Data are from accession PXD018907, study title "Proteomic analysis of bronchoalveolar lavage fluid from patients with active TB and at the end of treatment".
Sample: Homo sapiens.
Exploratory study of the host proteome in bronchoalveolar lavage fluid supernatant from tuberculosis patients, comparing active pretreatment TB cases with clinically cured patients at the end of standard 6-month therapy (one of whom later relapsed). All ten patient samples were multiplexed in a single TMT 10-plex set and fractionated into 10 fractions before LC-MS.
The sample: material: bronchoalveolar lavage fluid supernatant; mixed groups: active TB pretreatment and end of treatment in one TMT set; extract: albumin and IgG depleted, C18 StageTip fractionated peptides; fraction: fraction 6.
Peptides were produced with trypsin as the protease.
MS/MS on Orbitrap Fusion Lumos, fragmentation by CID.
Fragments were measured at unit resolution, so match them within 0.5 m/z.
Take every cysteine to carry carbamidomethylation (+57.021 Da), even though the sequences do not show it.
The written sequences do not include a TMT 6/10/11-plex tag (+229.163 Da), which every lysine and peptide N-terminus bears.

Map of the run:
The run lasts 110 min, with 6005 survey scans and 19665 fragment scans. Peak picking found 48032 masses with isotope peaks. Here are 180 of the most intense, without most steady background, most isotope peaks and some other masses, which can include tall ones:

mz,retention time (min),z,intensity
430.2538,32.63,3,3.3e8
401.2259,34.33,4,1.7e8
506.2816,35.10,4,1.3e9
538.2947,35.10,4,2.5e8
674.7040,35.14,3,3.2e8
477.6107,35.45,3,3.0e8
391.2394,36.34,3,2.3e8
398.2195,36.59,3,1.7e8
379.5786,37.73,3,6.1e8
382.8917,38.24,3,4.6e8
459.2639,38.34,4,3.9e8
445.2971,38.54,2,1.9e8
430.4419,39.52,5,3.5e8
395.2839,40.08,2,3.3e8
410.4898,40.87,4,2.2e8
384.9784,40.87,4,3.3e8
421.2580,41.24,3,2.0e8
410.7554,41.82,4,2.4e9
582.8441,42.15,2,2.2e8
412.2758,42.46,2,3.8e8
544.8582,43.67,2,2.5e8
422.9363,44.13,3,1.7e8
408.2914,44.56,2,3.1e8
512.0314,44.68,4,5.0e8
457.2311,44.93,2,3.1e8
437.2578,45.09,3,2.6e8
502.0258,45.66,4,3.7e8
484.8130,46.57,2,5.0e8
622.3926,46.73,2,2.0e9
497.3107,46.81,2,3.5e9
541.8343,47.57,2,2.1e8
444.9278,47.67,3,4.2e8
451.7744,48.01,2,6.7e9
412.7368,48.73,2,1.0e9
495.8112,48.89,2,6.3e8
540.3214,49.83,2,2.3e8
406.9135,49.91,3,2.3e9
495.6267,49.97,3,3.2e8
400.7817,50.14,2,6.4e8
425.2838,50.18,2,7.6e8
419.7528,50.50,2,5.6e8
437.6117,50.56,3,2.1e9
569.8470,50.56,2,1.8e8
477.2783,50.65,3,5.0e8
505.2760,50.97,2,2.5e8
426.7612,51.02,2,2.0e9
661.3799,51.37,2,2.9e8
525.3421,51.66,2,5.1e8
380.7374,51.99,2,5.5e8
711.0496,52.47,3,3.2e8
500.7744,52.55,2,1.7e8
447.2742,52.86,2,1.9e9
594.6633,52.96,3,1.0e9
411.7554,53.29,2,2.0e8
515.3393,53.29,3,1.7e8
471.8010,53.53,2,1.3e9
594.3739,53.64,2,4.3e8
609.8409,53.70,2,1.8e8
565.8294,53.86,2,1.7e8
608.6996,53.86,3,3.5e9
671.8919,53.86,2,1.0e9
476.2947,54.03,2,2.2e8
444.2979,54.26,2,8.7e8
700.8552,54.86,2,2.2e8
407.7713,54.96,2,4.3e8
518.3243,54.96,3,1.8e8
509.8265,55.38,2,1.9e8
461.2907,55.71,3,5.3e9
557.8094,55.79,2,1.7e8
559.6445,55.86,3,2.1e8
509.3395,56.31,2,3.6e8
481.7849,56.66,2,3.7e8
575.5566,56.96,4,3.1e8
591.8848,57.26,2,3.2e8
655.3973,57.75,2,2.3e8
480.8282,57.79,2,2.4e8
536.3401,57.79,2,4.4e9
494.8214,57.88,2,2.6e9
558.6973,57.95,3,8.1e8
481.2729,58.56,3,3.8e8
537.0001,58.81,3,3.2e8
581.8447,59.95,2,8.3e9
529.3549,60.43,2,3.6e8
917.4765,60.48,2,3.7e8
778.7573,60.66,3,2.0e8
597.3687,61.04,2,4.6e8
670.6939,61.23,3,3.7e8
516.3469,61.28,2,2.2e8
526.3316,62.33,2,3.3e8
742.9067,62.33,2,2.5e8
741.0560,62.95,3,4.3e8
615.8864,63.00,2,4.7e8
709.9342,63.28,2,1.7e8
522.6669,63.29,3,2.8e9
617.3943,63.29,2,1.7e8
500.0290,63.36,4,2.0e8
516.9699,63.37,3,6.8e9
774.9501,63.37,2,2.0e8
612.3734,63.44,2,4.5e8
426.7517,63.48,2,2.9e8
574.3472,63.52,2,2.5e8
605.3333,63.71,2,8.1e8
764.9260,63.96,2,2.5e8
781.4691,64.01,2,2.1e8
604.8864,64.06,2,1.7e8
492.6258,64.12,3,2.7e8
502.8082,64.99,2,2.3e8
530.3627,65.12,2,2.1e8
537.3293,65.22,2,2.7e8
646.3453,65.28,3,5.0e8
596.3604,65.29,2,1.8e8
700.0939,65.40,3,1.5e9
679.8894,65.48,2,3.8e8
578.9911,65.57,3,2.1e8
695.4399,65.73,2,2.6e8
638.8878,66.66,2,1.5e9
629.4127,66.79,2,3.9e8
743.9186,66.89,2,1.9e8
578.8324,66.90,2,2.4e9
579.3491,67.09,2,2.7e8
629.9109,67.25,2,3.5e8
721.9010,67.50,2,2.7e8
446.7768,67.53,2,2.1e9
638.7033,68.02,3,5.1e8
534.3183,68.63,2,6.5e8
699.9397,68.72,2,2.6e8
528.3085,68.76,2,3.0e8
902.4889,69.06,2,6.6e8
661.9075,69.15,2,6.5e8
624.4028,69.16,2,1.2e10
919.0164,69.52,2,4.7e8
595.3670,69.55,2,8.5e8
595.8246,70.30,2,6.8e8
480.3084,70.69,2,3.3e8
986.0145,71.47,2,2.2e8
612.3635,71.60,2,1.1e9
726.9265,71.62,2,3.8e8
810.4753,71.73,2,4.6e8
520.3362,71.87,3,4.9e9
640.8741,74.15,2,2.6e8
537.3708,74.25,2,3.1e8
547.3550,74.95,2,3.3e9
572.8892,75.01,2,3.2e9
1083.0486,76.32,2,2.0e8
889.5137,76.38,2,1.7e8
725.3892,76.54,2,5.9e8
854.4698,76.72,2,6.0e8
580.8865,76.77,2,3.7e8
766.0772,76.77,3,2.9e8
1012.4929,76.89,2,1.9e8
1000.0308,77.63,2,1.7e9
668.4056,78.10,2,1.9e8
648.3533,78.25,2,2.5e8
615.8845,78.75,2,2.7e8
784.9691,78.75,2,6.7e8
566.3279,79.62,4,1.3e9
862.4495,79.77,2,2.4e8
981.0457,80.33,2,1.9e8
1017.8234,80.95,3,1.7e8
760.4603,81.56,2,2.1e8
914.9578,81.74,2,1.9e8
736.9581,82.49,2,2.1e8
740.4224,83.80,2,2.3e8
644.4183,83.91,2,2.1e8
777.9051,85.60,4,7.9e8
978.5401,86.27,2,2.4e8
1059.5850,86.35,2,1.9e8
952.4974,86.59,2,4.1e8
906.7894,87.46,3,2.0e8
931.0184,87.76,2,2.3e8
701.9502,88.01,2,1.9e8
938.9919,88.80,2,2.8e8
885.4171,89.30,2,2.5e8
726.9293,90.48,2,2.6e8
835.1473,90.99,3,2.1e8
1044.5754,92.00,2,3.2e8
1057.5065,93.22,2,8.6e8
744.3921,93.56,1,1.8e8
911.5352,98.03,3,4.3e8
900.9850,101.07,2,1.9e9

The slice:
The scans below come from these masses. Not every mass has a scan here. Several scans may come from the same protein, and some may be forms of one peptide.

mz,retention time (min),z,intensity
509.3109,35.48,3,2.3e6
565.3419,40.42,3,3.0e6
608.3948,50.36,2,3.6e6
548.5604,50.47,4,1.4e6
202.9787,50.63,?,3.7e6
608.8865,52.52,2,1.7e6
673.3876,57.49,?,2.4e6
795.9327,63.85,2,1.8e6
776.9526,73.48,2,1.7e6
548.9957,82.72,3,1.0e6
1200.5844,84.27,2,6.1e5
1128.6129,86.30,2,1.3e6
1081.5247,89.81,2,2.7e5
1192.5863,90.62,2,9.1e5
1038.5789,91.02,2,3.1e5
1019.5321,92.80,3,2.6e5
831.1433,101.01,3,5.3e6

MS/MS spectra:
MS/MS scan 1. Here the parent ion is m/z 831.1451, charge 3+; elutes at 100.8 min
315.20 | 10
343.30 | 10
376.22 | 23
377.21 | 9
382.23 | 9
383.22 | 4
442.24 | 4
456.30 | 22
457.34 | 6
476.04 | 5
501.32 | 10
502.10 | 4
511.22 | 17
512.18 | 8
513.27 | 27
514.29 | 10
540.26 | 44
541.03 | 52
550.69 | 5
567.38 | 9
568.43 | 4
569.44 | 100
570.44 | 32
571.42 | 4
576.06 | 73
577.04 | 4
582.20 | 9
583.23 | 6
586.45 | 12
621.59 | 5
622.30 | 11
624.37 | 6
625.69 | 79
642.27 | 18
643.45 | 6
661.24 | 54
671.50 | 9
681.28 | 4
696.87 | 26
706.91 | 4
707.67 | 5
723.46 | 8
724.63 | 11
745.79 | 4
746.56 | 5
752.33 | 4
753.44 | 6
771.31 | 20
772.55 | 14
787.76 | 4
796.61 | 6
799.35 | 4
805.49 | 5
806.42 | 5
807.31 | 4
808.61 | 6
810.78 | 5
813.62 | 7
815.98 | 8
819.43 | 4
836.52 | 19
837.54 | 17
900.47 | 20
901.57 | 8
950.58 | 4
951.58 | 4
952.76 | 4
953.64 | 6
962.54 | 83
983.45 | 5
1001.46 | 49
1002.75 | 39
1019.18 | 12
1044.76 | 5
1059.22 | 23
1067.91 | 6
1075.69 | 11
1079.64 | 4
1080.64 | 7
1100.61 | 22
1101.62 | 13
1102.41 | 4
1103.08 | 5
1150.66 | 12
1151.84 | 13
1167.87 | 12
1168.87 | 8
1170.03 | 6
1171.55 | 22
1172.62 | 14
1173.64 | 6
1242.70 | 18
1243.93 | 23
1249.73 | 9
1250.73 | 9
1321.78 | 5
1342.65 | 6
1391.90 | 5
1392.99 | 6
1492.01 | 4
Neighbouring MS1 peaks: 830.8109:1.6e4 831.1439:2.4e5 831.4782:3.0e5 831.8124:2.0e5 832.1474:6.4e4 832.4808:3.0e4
Candidate sequences:
#1 ILIPGINEAVAAVTEEEHK [confident, 99%]
Protein: Cytosolic non-specific dipeptidase (CNDP2, Q96KP4)
Peak labels: 315.20 = a1, 343.30 = b1, 376.22 = y1, 377.21 = y1 isotope, 456.30 = b2, 457.34 = b2 isotope, 501.32 = y6++, 513.27 = y2, 514.29 = y2 isotope, 540.26 = b8++, 569.44 = b3, 570.44 = b3 isotope, 576.06 = b9++, 586.45 = y8++, 622.30 = y9++, 624.37 = y3-H2O, 625.69 = b10++, 642.27 = y3, 643.45 = y3 isotope, 661.24 = b11++, 671.50 = y10++, 696.87 = b12++, 706.91 = y11++, 723.46 = b5, 753.44 = y4-H2O, 771.31 = y4 or y12++, 796.61 = b14++, 836.52 = b6, 900.47 = y5, 901.57 = y5 isotope, 950.58 = b7, 983.45 = y6-H2O, 1001.46 = y6, 1079.64 = b8, 1100.61 = y7, 1101.62 = y7 isotope, 1150.66 = b9, 1171.55 = y8, 1172.62 = y8 isotope, 1242.70 = y9, 1249.73 = b10, 1250.73 = b10 isotope, 1391.90 = b12

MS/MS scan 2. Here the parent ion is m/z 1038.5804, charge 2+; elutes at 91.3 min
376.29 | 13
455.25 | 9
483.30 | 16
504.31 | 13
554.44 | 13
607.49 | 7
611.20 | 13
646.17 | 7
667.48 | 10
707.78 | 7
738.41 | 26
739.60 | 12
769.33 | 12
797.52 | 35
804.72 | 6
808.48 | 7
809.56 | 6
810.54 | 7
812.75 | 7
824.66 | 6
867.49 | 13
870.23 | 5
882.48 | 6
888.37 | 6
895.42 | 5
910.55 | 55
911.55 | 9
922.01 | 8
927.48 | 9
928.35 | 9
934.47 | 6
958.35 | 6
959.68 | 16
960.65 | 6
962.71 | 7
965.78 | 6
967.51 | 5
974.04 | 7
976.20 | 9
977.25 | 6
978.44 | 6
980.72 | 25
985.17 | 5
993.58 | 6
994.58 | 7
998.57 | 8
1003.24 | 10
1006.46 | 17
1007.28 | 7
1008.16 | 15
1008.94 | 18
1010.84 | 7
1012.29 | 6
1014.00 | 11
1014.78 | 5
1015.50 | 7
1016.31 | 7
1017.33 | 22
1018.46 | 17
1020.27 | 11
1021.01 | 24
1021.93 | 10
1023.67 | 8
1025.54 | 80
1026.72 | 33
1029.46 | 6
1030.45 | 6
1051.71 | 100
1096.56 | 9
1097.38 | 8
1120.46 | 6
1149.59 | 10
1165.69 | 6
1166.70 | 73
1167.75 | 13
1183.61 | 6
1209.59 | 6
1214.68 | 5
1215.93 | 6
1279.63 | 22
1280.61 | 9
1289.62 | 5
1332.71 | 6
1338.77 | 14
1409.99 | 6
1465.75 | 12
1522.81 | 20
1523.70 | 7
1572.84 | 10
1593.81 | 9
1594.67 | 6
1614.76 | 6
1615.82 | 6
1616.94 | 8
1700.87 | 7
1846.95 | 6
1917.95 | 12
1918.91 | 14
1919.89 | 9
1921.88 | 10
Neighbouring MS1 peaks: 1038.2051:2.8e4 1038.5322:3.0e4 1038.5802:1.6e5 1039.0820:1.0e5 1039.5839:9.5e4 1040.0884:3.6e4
Candidate sequences:
#1 GPVAGWIN(deam)ALEAYQK [confident, 99%]
Protein: Cytosolic non-specific dipeptidase (CNDP2, Q96KP4)
Peak labels: 376.29 = y1, 455.25 = a3, 483.30 = b3, 504.31 = y2, 554.44 = b4, 667.48 = y3, 738.41 = y4, 739.60 = y4 isotope, 797.52 = b6 or y12++, 867.49 = y5, 895.42 = y14++, 910.55 = b7, 911.55 = b7 isotope, 980.72 = y6, 1025.54 = b8, 1026.72 = b8 isotope, 1051.71 = y7, 1096.56 = b9, 1149.59 = y8-NH3, 1166.70 = y8, 1167.75 = y8 isotope, 1209.59 = b10, 1279.63 = y9, 1280.61 = y9 isotope, 1338.77 = b11, 1465.75 = y10, 1522.81 = y11, 1523.70 = y11 isotope, 1572.84 = b13, 1593.81 = y12, 1594.67 = y12 isotope, 1700.87 = b14

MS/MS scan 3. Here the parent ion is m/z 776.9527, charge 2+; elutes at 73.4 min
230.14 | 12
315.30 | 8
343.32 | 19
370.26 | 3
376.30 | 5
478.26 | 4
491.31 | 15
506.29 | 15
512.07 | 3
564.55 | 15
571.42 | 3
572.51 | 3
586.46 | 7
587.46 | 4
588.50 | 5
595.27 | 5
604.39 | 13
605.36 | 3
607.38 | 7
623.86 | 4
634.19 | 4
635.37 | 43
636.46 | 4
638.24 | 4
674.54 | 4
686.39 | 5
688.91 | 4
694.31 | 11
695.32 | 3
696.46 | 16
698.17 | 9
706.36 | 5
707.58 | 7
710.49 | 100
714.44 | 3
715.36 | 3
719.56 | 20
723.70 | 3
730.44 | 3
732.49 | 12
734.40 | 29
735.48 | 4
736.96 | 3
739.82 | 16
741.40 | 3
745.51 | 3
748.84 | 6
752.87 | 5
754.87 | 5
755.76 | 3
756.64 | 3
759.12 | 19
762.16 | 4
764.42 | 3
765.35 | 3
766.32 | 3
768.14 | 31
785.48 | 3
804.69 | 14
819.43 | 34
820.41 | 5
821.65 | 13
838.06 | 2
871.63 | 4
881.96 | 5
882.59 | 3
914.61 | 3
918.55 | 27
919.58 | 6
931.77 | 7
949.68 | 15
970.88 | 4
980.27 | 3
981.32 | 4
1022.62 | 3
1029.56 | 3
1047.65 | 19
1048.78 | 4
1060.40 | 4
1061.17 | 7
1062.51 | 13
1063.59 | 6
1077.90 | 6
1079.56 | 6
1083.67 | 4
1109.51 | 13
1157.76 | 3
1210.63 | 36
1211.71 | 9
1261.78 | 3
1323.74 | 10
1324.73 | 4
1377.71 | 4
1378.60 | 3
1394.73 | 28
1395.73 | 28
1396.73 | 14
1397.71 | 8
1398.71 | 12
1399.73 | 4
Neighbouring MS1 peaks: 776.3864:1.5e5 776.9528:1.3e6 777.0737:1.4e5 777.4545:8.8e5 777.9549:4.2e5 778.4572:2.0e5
Candidate sequences:
#1 LYEVSQLKD [confident, 99%]
Protein: Cytosolic non-specific dipeptidase (CNDP2, Q96KP4)
Peak labels: 315.30 = a1, 343.32 = b1, 478.26 = a2, 491.31 = y2, 506.29 = b2, 586.46 = y3-H2O, 604.39 = y3, 605.36 = y3 isotope, 607.38 = a3, 635.37 = b3, 636.46 = b3 isotope, 710.49 = b8++, 714.44 = y4-H2O, 732.49 = y4, 734.40 = b4, 735.48 = b4 isotope, 768.14 = prec-H2O++, 819.43 = y5, 820.41 = y5 isotope, 918.55 = y6, 919.58 = y6 isotope, 1029.56 = y7-H2O, 1047.65 = y7, 1048.78 = y7 isotope, 1062.51 = b7, 1063.59 = b7 isotope, 1210.63 = y8, 1211.71 = y8 isotope

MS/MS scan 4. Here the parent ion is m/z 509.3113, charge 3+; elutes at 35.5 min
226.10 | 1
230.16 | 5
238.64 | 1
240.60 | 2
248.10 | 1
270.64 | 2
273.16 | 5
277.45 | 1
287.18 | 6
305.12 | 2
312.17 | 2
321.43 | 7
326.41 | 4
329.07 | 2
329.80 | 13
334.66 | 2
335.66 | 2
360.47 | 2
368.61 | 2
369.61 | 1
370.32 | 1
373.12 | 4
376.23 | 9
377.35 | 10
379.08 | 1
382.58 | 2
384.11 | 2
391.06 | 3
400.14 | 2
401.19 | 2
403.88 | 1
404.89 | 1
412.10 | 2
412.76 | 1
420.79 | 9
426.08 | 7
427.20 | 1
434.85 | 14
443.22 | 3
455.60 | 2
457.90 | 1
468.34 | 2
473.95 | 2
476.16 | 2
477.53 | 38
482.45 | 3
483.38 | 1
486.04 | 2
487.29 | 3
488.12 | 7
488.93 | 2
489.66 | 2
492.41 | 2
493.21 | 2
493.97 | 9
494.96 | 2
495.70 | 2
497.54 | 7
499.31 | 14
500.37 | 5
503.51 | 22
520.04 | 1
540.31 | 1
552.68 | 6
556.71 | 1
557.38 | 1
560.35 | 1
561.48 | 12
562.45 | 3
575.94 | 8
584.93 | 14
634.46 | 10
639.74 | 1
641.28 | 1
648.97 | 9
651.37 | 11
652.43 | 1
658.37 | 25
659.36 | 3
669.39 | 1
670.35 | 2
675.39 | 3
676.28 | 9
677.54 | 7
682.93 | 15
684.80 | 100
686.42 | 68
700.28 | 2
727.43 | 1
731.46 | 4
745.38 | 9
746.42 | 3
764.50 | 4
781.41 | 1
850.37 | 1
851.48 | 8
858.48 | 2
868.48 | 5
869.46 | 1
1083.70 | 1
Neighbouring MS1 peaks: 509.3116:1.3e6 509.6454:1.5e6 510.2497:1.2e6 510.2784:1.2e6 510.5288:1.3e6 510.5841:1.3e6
Candidate sequences:
#1 GRPQLSPGQK [confident, 99%]
Protein: Neutrophil cytosol factor 2 (NCF2, P19878)
Peak labels: 287.18 = b1, 329.80 = y4++, 373.12 = y5++, 376.23 = y1, 420.79 = y6-H2O++, 434.85 = b6++, 443.22 = b2, 487.29 = y2-NH3, 493.97 = y7++, 561.48 = y3, 562.45 = y3 isotope, 575.94 = b9++, 651.37 = b4-NH3, 652.43 = b4-NH3 isotope, 658.37 = y4, 659.36 = y4 isotope, 745.38 = y5, 746.42 = y5 isotope, 868.48 = b6, 869.46 = b6 isotope

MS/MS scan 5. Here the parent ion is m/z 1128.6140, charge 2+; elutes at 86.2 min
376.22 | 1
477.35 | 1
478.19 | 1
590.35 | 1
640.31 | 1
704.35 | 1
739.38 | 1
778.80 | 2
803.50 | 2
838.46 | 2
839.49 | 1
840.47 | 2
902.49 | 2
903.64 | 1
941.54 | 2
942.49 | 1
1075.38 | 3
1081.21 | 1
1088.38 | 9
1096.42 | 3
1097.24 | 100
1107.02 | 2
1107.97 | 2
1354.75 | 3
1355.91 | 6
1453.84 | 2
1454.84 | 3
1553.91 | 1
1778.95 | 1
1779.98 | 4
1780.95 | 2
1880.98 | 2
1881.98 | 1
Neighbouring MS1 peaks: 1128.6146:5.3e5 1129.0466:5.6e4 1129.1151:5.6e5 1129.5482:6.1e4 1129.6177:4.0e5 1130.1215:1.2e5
Candidate sequences:
#1 M(ox)TPEVVGEQVTSYLTK [confident, 99%]
Protein: Cytosolic non-specific dipeptidase (CNDP2, Q96KP4)
Peak labels: 477.35 = y2, 704.35 = b4, 840.47 = y5, 902.49 = b6, 903.64 = b6 isotope, 1088.38 = b8, 1354.75 = y10, 1779.98 = b14, 1780.95 = b14 isotope, 1880.98 = b15, 1881.98 = b15 isotope

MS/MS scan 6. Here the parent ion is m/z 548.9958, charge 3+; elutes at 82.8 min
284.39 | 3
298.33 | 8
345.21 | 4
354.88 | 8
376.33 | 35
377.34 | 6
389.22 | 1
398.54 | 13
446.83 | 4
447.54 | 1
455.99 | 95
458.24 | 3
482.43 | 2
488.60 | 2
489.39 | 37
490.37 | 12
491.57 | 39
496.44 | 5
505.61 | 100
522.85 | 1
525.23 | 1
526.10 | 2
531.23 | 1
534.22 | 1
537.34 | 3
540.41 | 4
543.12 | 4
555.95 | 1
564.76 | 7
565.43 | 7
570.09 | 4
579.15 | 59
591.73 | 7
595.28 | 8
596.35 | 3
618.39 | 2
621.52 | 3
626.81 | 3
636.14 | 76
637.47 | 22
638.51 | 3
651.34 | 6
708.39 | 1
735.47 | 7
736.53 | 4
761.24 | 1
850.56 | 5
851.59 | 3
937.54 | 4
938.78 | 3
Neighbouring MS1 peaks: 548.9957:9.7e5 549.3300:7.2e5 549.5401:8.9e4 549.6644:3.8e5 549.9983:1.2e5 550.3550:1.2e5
Candidate sequences:
#1 DLHLSDVFLK [confident, 99%]
Protein: Complement component C6 (C6, P13671)
Peak labels: 298.33 = b3++, 345.21 = b1, 354.88 = b4++, 376.33 = y1, 377.34 = y1 isotope, 398.54 = b5++, 446.83 = b6-H2O++, 455.99 = b6++, 458.24 = b2, 489.39 = y2, 490.37 = y2 isotope, 505.61 = b7++, 579.15 = b8++, 595.28 = b3, 596.35 = b3 isotope, 708.39 = b4, 735.47 = y4, 736.53 = y4 isotope, 850.56 = y5, 851.59 = y5 isotope, 937.54 = y6

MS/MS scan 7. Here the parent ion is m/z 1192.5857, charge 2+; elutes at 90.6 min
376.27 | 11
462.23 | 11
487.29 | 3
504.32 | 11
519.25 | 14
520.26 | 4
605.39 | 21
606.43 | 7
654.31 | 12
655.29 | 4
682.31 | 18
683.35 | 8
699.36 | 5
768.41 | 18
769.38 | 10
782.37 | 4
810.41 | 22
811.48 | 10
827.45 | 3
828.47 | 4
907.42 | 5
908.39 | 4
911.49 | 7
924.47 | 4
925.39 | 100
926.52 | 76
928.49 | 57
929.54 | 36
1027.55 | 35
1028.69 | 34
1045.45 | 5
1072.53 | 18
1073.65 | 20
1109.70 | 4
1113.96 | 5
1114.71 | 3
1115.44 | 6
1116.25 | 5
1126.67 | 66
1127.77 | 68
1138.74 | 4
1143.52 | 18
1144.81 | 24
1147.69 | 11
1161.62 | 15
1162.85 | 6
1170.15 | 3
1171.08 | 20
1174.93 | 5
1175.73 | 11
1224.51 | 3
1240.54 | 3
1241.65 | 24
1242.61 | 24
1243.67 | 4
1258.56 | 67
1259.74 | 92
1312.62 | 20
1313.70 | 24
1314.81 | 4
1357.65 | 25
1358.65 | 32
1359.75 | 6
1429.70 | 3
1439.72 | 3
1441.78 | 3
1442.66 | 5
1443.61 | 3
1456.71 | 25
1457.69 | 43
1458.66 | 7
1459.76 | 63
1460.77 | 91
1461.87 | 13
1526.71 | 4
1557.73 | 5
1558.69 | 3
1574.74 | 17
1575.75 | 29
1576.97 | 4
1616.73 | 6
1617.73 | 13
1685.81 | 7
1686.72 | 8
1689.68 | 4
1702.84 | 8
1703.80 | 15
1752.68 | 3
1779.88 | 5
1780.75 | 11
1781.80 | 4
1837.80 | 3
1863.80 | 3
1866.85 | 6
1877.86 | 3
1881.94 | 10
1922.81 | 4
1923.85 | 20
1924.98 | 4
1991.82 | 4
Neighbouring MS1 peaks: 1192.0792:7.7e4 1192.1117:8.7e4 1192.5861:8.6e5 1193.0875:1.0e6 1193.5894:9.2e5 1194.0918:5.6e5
Candidate sequences:
#1 TMGYQDFADVVCYTQK [confident, 99%]
Protein: Complement factor I (CFI, P05156)
Peak labels: 376.27 = y1, 462.23 = b2, 487.29 = y2-NH3, 504.32 = y2, 519.25 = b3, 520.26 = b3 isotope, 605.39 = y3, 606.43 = y3 isotope, 654.31 = a4, 682.31 = b4, 683.35 = b4 isotope, 768.41 = y4, 769.38 = y4 isotope, 782.37 = a5, 810.41 = b5, 811.48 = b5 isotope, 907.42 = b6-H2O, 911.49 = y5-NH3, 924.47 = y13-H2O++, 925.39 = b6, 926.52 = b6 isotope, 928.49 = y5, 929.54 = y5 isotope, 1027.55 = y6, 1072.53 = b7, 1126.67 = y7, 1143.52 = b8, 1240.54 = b9-H2O, 1241.65 = y8, 1242.61 = y8 isotope, 1258.56 = b9, 1312.62 = y9, 1357.65 = b10, 1439.72 = b11-NH3, 1441.78 = y10-H2O, 1442.66 = y10-NH3, 1443.61 = y10-NH3 isotope, 1456.71 = b11, 1459.76 = y10, 1557.73 = y11-NH3, 1558.69 = y11-NH3 isotope, 1574.74 = y11, 1616.73 = b12, 1685.81 = y12-NH3, 1686.72 = y12-NH3 isotope, 1702.84 = y12, 1779.88 = b13, 1863.80 = b14-NH3, 1922.81 = y14, 1991.82 = b15-NH3

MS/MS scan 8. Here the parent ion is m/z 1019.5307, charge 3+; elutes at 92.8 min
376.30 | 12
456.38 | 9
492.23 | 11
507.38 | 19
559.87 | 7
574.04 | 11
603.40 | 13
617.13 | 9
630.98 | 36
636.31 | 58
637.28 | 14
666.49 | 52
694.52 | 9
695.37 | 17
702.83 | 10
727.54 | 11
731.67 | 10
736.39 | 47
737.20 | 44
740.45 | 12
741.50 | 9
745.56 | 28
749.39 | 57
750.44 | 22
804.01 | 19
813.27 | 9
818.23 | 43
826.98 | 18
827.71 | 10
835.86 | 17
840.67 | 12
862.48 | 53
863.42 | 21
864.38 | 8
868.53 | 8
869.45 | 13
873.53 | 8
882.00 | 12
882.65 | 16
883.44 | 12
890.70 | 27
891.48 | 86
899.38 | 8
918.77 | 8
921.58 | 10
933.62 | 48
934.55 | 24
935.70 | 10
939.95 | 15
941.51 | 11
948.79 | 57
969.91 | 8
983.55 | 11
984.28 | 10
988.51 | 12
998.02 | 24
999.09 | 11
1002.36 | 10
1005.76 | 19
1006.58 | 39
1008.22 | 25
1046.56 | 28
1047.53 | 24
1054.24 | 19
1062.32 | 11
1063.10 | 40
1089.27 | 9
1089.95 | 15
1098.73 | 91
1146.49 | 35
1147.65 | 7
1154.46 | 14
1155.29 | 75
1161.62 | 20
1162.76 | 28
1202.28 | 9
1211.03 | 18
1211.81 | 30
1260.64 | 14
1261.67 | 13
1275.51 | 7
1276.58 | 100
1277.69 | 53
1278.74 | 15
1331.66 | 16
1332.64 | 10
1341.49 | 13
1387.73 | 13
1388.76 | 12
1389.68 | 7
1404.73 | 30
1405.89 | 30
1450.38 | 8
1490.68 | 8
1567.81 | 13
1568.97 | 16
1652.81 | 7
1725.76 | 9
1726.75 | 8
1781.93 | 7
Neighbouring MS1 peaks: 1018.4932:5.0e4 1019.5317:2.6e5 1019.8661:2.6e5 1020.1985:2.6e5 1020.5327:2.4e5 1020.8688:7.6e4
Candidate sequences:
#1 IIFHENYNAGTYQN(deam)DIALIEMK [probable, 90%]
#2 IIFHENYNAGTYQ(deam)NDIALIEMK [unlikely, 5%]
Protein: Complement factor I (CFI, P05156)
Peak labels (top candidate): 376.30 = y1, 456.38 = b2, 492.23 = b6++, 507.38 = y2, 574.04 = b7++, 603.40 = b3, 630.98 = b8++, 636.31 = y3, 637.28 = y3 isotope, 666.49 = b9++, 702.83 = y10++, 736.39 = b11-H2O++, 740.45 = b4, 745.56 = b11++, 749.39 = y4, 750.44 = y4 isotope, 826.98 = b12++, 862.48 = y5, 869.45 = b5, 882.00 = b13-H2O++, 933.62 = y6, 934.55 = y6 isotope, 948.79 = b14++, 983.55 = b6, 1046.56 = y7, 1047.53 = y7 isotope, 1146.49 = b7, 1147.65 = b7 isotope, 1154.46 = b18++, 1161.62 = y8, 1202.28 = b19-H2O++, 1211.03 = b19++, 1260.64 = b8, 1261.67 = b8 isotope, 1275.51 = b20++, 1276.58 = y9, 1277.69 = y9 isotope, 1331.66 = b9, 1332.64 = b9 isotope, 1387.73 = y10-NH3, 1404.73 = y10, 1405.89 = y10 isotope, 1567.81 = y11, 1568.97 = y11 isotope, 1652.81 = b12, 1725.76 = y13, 1726.75 = y13 isotope

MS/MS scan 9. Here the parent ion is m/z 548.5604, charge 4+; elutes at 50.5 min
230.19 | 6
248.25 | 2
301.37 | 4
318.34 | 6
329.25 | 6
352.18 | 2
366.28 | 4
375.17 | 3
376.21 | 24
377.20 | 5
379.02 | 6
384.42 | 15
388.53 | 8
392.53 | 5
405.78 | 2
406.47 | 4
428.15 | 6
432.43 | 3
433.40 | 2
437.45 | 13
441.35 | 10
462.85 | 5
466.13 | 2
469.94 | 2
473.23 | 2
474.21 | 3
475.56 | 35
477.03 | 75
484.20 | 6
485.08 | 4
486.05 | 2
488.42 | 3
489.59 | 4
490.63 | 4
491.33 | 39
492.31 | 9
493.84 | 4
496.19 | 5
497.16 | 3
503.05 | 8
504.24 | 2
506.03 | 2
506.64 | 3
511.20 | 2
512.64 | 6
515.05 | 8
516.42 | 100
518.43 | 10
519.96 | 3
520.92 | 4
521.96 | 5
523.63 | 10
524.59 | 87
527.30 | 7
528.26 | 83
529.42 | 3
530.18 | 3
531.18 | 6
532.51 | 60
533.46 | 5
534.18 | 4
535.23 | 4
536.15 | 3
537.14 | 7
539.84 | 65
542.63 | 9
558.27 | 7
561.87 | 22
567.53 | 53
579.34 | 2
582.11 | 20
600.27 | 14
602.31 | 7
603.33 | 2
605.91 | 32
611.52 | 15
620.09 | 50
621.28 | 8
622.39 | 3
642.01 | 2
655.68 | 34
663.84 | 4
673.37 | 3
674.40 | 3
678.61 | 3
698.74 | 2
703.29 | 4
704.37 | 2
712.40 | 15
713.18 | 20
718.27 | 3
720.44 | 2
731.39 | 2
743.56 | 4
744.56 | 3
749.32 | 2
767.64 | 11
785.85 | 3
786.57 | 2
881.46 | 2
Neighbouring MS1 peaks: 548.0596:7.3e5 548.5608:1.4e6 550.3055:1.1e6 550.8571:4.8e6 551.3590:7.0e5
Candidate sequences: unidentified

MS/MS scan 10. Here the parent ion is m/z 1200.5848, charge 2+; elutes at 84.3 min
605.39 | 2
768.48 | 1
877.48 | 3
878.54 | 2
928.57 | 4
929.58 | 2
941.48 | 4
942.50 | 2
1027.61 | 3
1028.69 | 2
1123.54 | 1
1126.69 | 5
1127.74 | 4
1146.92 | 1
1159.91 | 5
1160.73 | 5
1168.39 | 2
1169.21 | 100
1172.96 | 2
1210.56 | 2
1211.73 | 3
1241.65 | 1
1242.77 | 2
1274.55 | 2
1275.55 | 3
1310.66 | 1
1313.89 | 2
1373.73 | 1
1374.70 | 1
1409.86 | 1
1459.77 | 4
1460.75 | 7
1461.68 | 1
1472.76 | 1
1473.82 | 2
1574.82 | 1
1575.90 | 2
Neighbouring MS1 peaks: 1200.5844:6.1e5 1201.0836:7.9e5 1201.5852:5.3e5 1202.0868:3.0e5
Against scan 7, this peptide measures about 16.00 Da heavier. Shared peaks include that scan's y3, y4, y5, y6, y7 and y10. Moved by the same mass: that scan's b6 to 941.48, b9 to 1274.55, b10 to 1373.73, b11 to 1472.76.
Candidate sequences:
#1 TM(ox)GYQDFADVVCYTQK [probable, 90%]
Protein: Complement factor I (CFI, P05156)
Peak labels: 605.39 = y3, 768.48 = y4, 928.57 = y5, 929.58 = y5 isotope, 941.48 = b6, 942.50 = b6 isotope, 1027.61 = y6, 1028.69 = y6 isotope, 1126.69 = y7, 1274.55 = b9, 1373.73 = b10, 1374.70 = b10 isotope, 1459.77 = y10, 1472.76 = b11

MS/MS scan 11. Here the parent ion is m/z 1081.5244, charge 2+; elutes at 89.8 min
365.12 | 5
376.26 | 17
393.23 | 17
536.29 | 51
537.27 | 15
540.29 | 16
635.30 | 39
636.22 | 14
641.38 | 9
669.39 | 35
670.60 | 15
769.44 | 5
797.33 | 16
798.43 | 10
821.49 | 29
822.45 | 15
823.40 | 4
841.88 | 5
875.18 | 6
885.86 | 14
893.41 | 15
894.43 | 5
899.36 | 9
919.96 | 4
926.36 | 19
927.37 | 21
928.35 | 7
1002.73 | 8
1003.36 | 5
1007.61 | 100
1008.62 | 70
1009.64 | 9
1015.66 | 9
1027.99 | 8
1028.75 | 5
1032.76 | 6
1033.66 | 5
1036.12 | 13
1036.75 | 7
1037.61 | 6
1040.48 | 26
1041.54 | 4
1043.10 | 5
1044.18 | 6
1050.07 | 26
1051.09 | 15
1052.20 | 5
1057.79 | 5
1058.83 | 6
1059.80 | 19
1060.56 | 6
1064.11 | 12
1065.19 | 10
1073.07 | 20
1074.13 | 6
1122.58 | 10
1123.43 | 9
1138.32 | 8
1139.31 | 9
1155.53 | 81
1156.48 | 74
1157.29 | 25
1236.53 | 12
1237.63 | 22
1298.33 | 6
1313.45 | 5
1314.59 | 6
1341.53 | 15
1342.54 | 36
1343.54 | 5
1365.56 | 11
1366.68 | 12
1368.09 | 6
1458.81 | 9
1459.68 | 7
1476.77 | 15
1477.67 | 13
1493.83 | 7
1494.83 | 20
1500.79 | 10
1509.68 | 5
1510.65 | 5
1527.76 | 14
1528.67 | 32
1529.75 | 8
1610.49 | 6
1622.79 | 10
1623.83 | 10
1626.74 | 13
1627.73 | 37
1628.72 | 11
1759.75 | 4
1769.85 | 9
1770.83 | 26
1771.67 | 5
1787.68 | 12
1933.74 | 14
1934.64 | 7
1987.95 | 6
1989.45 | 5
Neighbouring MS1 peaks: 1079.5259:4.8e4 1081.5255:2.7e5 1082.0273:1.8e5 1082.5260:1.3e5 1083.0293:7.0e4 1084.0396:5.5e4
Candidate sequences:
#1 YFEQENDWWVCK [confident, 99%]
Protein: Actin-related protein 2/3 complex subunit 1B (ARPC1B, O15143)
Peak labels: 365.12 = a1, 376.26 = y1, 393.23 = b1, 536.29 = y2, 537.27 = y2 isotope, 540.29 = b2, 635.30 = y3, 636.22 = y3 isotope, 641.38 = a3, 669.39 = b3, 769.44 = a4, 797.33 = b4, 798.43 = b4 isotope, 821.49 = y4, 822.45 = y4 isotope, 885.86 = y11++, 926.36 = b5, 1007.61 = y5, 1008.62 = y5 isotope, 1040.48 = b6, 1041.54 = b6 isotope, 1122.58 = y6, 1123.43 = y6 isotope, 1155.53 = b7, 1156.48 = b7 isotope, 1236.53 = y7, 1341.53 = b8, 1365.56 = y8, 1493.83 = y9, 1509.68 = b9-H2O, 1510.65 = b9-NH3, 1527.76 = b9, 1622.79 = y10, 1623.83 = y10 isotope, 1626.74 = b10, 1769.85 = y11

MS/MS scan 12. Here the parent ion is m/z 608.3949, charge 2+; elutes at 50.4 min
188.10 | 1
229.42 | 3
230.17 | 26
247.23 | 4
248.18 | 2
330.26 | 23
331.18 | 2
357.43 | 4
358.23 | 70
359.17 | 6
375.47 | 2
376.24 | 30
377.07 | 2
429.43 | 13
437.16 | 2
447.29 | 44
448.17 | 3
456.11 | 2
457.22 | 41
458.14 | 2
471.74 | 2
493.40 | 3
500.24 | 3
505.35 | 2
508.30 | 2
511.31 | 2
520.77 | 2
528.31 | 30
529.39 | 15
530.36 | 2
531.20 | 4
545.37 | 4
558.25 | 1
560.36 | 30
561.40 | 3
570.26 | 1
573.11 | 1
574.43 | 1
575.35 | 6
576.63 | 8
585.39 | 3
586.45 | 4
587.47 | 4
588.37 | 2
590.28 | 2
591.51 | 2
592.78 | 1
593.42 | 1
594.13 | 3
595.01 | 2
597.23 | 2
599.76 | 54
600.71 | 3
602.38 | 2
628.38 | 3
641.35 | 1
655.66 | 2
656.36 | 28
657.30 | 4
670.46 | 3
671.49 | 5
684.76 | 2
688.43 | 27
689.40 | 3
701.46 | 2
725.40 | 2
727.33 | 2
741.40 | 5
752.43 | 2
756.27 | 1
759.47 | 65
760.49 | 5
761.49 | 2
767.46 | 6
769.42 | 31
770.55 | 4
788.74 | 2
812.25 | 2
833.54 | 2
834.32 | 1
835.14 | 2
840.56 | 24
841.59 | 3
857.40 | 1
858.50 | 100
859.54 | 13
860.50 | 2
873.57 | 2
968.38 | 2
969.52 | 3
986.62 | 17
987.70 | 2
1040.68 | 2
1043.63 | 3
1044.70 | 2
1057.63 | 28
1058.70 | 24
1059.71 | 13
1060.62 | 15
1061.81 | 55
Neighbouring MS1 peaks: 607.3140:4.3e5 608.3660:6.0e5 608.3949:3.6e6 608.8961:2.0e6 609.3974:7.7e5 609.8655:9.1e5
Candidate sequences:
#1 QVAQLAK [confident, 98%]
Protein: Neutrophil cytosol factor 2 (NCF2, P19878)
Peak labels: 330.26 = a1, 358.23 = b1, 376.24 = y1, 377.07 = y1 isotope, 447.29 = y2, 448.17 = y2 isotope, 457.22 = b2, 458.14 = b2 isotope, 500.24 = a3, 528.31 = b3, 560.36 = y3, 561.40 = y3 isotope, 599.76 = prec-H2O++, 628.38 = a4, 656.36 = b4, 657.30 = b4 isotope, 670.46 = y4-H2O, 671.49 = y4-NH3, 688.43 = y4, 689.40 = y4 isotope, 759.47 = y5, 760.49 = y5 isotope, 769.42 = b5, 770.55 = b5 isotope, 840.56 = b6, 858.50 = y6, 859.54 = y6 isotope

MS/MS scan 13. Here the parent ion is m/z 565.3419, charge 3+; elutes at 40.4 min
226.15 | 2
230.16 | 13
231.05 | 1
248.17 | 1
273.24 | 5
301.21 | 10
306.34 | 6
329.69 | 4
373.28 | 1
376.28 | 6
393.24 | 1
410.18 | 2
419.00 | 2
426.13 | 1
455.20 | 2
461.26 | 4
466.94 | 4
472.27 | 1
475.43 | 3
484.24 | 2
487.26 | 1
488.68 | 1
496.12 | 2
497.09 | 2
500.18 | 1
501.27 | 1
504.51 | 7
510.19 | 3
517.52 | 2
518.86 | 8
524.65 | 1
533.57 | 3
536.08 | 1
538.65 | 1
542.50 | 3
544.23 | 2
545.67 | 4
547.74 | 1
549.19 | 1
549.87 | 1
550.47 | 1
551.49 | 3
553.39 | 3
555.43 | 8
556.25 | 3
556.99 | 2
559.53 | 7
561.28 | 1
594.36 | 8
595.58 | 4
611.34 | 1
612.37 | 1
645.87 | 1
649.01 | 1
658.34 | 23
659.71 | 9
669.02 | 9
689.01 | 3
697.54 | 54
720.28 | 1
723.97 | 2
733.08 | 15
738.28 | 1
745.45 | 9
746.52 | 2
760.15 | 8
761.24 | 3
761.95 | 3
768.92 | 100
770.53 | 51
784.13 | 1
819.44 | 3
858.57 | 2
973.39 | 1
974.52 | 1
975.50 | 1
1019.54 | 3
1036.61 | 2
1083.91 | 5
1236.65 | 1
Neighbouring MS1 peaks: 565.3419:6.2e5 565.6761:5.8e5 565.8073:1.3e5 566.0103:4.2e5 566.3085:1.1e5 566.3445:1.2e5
Compared with scan 4, the neutral mass is about 168.09 Da heavier. Shared peaks include that scan's y1, y4, y4++ and y5. Moved by the same mass, divided by the ion's charge: that scan's b6 to 1036.61 (b8 here), b6++ to 518.86 (b8++ here), b9++ to 659.71 (b11++ here).
Candidate sequences:
#1 APGRPQLSPGQK [confident, 99%]
Protein: Neutrophil cytosol factor 2 (NCF2, P19878)
Peak labels: 273.24 = a1, 301.21 = b1, 306.34 = b4++, 329.69 = y4++, 376.28 = y1, 475.43 = b7++, 518.86 = b8++, 542.50 = y8++, 594.36 = b4-NH3, 658.34 = y4, 659.71 = b11++, 697.54 = y11++, 745.45 = y5, 746.52 = y5 isotope, 819.44 = b6-NH3, 858.57 = y6, 1019.54 = b8-NH3, 1036.61 = b8

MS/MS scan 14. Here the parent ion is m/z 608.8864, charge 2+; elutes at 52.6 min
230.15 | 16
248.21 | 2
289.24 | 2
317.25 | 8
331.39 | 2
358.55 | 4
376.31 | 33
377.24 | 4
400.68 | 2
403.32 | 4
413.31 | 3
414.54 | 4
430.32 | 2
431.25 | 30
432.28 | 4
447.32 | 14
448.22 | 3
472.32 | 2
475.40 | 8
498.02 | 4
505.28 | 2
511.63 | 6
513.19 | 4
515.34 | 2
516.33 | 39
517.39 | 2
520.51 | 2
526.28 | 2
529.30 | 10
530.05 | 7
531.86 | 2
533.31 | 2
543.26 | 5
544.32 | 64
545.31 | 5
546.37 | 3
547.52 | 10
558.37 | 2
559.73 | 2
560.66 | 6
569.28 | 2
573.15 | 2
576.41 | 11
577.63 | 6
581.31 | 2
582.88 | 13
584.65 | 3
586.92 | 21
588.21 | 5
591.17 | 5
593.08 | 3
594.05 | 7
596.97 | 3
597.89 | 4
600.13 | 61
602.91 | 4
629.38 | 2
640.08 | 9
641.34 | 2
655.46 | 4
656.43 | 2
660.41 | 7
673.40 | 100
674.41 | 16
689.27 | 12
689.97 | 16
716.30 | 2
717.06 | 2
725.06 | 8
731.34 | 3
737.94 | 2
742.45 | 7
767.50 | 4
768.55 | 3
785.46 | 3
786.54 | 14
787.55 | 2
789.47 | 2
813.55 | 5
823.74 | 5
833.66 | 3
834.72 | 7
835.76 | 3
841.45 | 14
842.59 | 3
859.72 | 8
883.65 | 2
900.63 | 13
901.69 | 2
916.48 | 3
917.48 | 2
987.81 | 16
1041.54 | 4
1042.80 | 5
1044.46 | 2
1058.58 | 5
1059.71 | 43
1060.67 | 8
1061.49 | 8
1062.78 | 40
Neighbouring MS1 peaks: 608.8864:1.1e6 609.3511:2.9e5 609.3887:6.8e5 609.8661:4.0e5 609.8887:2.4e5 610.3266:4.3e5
Candidate sequences:
#1 SNLPTVK [confident, 99%]
Protein: Glutathione S-transferase A1 (GSTA1, P08263) (or a close relative)
Peak labels: 289.24 = a1, 317.25 = b1, 376.31 = y1, 377.24 = y1 isotope, 403.32 = a2, 413.31 = b2-H2O, 431.25 = b2, 432.28 = b2 isotope, 475.40 = y2, 516.33 = a3, 526.28 = b3-H2O, 544.32 = b3, 545.31 = b3 isotope, 576.41 = y3, 600.13 = prec-H2O++, 641.34 = b4, 655.46 = y4-H2O, 673.40 = y4, 674.41 = y4 isotope, 742.45 = b5, 786.54 = y5, 787.55 = y5 isotope, 813.55 = a6, 841.45 = b6, 842.59 = b6 isotope, 900.63 = y6, 901.69 = y6 isotope

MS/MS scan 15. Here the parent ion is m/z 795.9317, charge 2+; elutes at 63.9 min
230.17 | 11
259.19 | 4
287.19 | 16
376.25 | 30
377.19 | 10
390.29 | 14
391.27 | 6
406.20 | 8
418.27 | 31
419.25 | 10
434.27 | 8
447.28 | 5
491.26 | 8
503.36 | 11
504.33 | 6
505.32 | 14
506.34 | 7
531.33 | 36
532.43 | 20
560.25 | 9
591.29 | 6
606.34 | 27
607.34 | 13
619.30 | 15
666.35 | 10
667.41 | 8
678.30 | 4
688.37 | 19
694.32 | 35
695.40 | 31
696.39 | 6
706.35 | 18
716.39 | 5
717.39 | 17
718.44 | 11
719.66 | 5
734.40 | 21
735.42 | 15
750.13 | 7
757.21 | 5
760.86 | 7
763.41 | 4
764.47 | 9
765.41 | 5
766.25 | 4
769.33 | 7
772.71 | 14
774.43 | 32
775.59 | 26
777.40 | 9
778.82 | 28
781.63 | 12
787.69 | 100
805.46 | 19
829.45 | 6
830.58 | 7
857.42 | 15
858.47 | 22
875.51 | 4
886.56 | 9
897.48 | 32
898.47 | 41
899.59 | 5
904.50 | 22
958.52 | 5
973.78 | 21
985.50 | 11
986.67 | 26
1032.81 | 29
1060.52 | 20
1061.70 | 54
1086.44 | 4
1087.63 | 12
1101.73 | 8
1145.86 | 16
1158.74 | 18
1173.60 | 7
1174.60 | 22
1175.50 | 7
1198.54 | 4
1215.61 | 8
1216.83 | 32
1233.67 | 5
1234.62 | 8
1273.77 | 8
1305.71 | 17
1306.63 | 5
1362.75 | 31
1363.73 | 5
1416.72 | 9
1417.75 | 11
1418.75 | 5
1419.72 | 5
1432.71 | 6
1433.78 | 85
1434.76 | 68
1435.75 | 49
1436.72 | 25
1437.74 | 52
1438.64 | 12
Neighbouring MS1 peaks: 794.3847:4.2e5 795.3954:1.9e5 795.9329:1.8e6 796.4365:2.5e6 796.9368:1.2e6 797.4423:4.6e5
Candidate sequences:
#1 GMLYYQTEK [confident, 99%]
Protein: Neutrophil cytosol factor 2 (NCF2, P19878)
Peak labels: 259.19 = a1, 287.19 = b1, 376.25 = y1, 377.19 = y1 isotope, 390.29 = a2, 418.27 = b2, 419.25 = b2 isotope, 503.36 = a3, 505.32 = y2, 531.33 = b3, 606.34 = y3, 607.34 = y3 isotope, 666.35 = a4, 694.32 = b4, 716.39 = y4-H2O, 717.39 = y4-NH3, 734.40 = y4, 829.45 = a5, 857.42 = b5, 897.48 = y5, 985.50 = b6, 1060.52 = y6, 1086.44 = b7, 1173.60 = y7, 1198.54 = b8-NH3, 1215.61 = b8

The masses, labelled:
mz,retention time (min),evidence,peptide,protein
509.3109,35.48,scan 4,GRPQLSPGQK,NCF2
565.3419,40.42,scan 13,APGRPQLSPGQK,NCF2
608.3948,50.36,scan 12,QVAQLAK,NCF2
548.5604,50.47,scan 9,unknown,-
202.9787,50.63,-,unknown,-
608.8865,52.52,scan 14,SNLPTVK,GSTA1 (or a close relative)
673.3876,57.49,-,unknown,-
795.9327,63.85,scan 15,GMLYYQTEK,NCF2
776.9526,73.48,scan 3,LYEVSQLKD,CNDP2
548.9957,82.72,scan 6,DLHLSDVFLK,C6
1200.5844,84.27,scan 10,TM(ox)GYQDFADVVCYTQK,CFI
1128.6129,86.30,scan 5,M(ox)TPEVVGEQVTSYLTK,CNDP2
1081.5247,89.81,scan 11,YFEQENDWWVCK,ARPC1B
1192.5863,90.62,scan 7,TMGYQDFADVVCYTQK,CFI
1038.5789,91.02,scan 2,GPVAGWIN(deam)ALEAYQK,CNDP2
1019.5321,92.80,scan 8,IIFHENYNAGTYQN(deam)DIALIEMK (site uncertain),CFI
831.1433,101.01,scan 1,ILIPGINEAVAAVTEEEHK,CNDP2

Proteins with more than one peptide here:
- Scans 1, 2, 3 and 5: 4 peptides of Cytosolic non-specific dipeptidase (CNDP2, Q96KP4). These scans cover residues 135-149, 257-275, 348-363 and 467-475 of its 475 residues.
- Scans 4, 12, 13 and 15: 4 peptides of Neutrophil cytosol factor 2 (NCF2, P19878). These scans cover residues 78-86, 189-195 and 325-336 of its 526 residues.
- Scans 7, 8 and 10: 2 peptides of Complement factor I (CFI, P05156). These scans cover residues 203-218 and 415-436 of its 583 residues.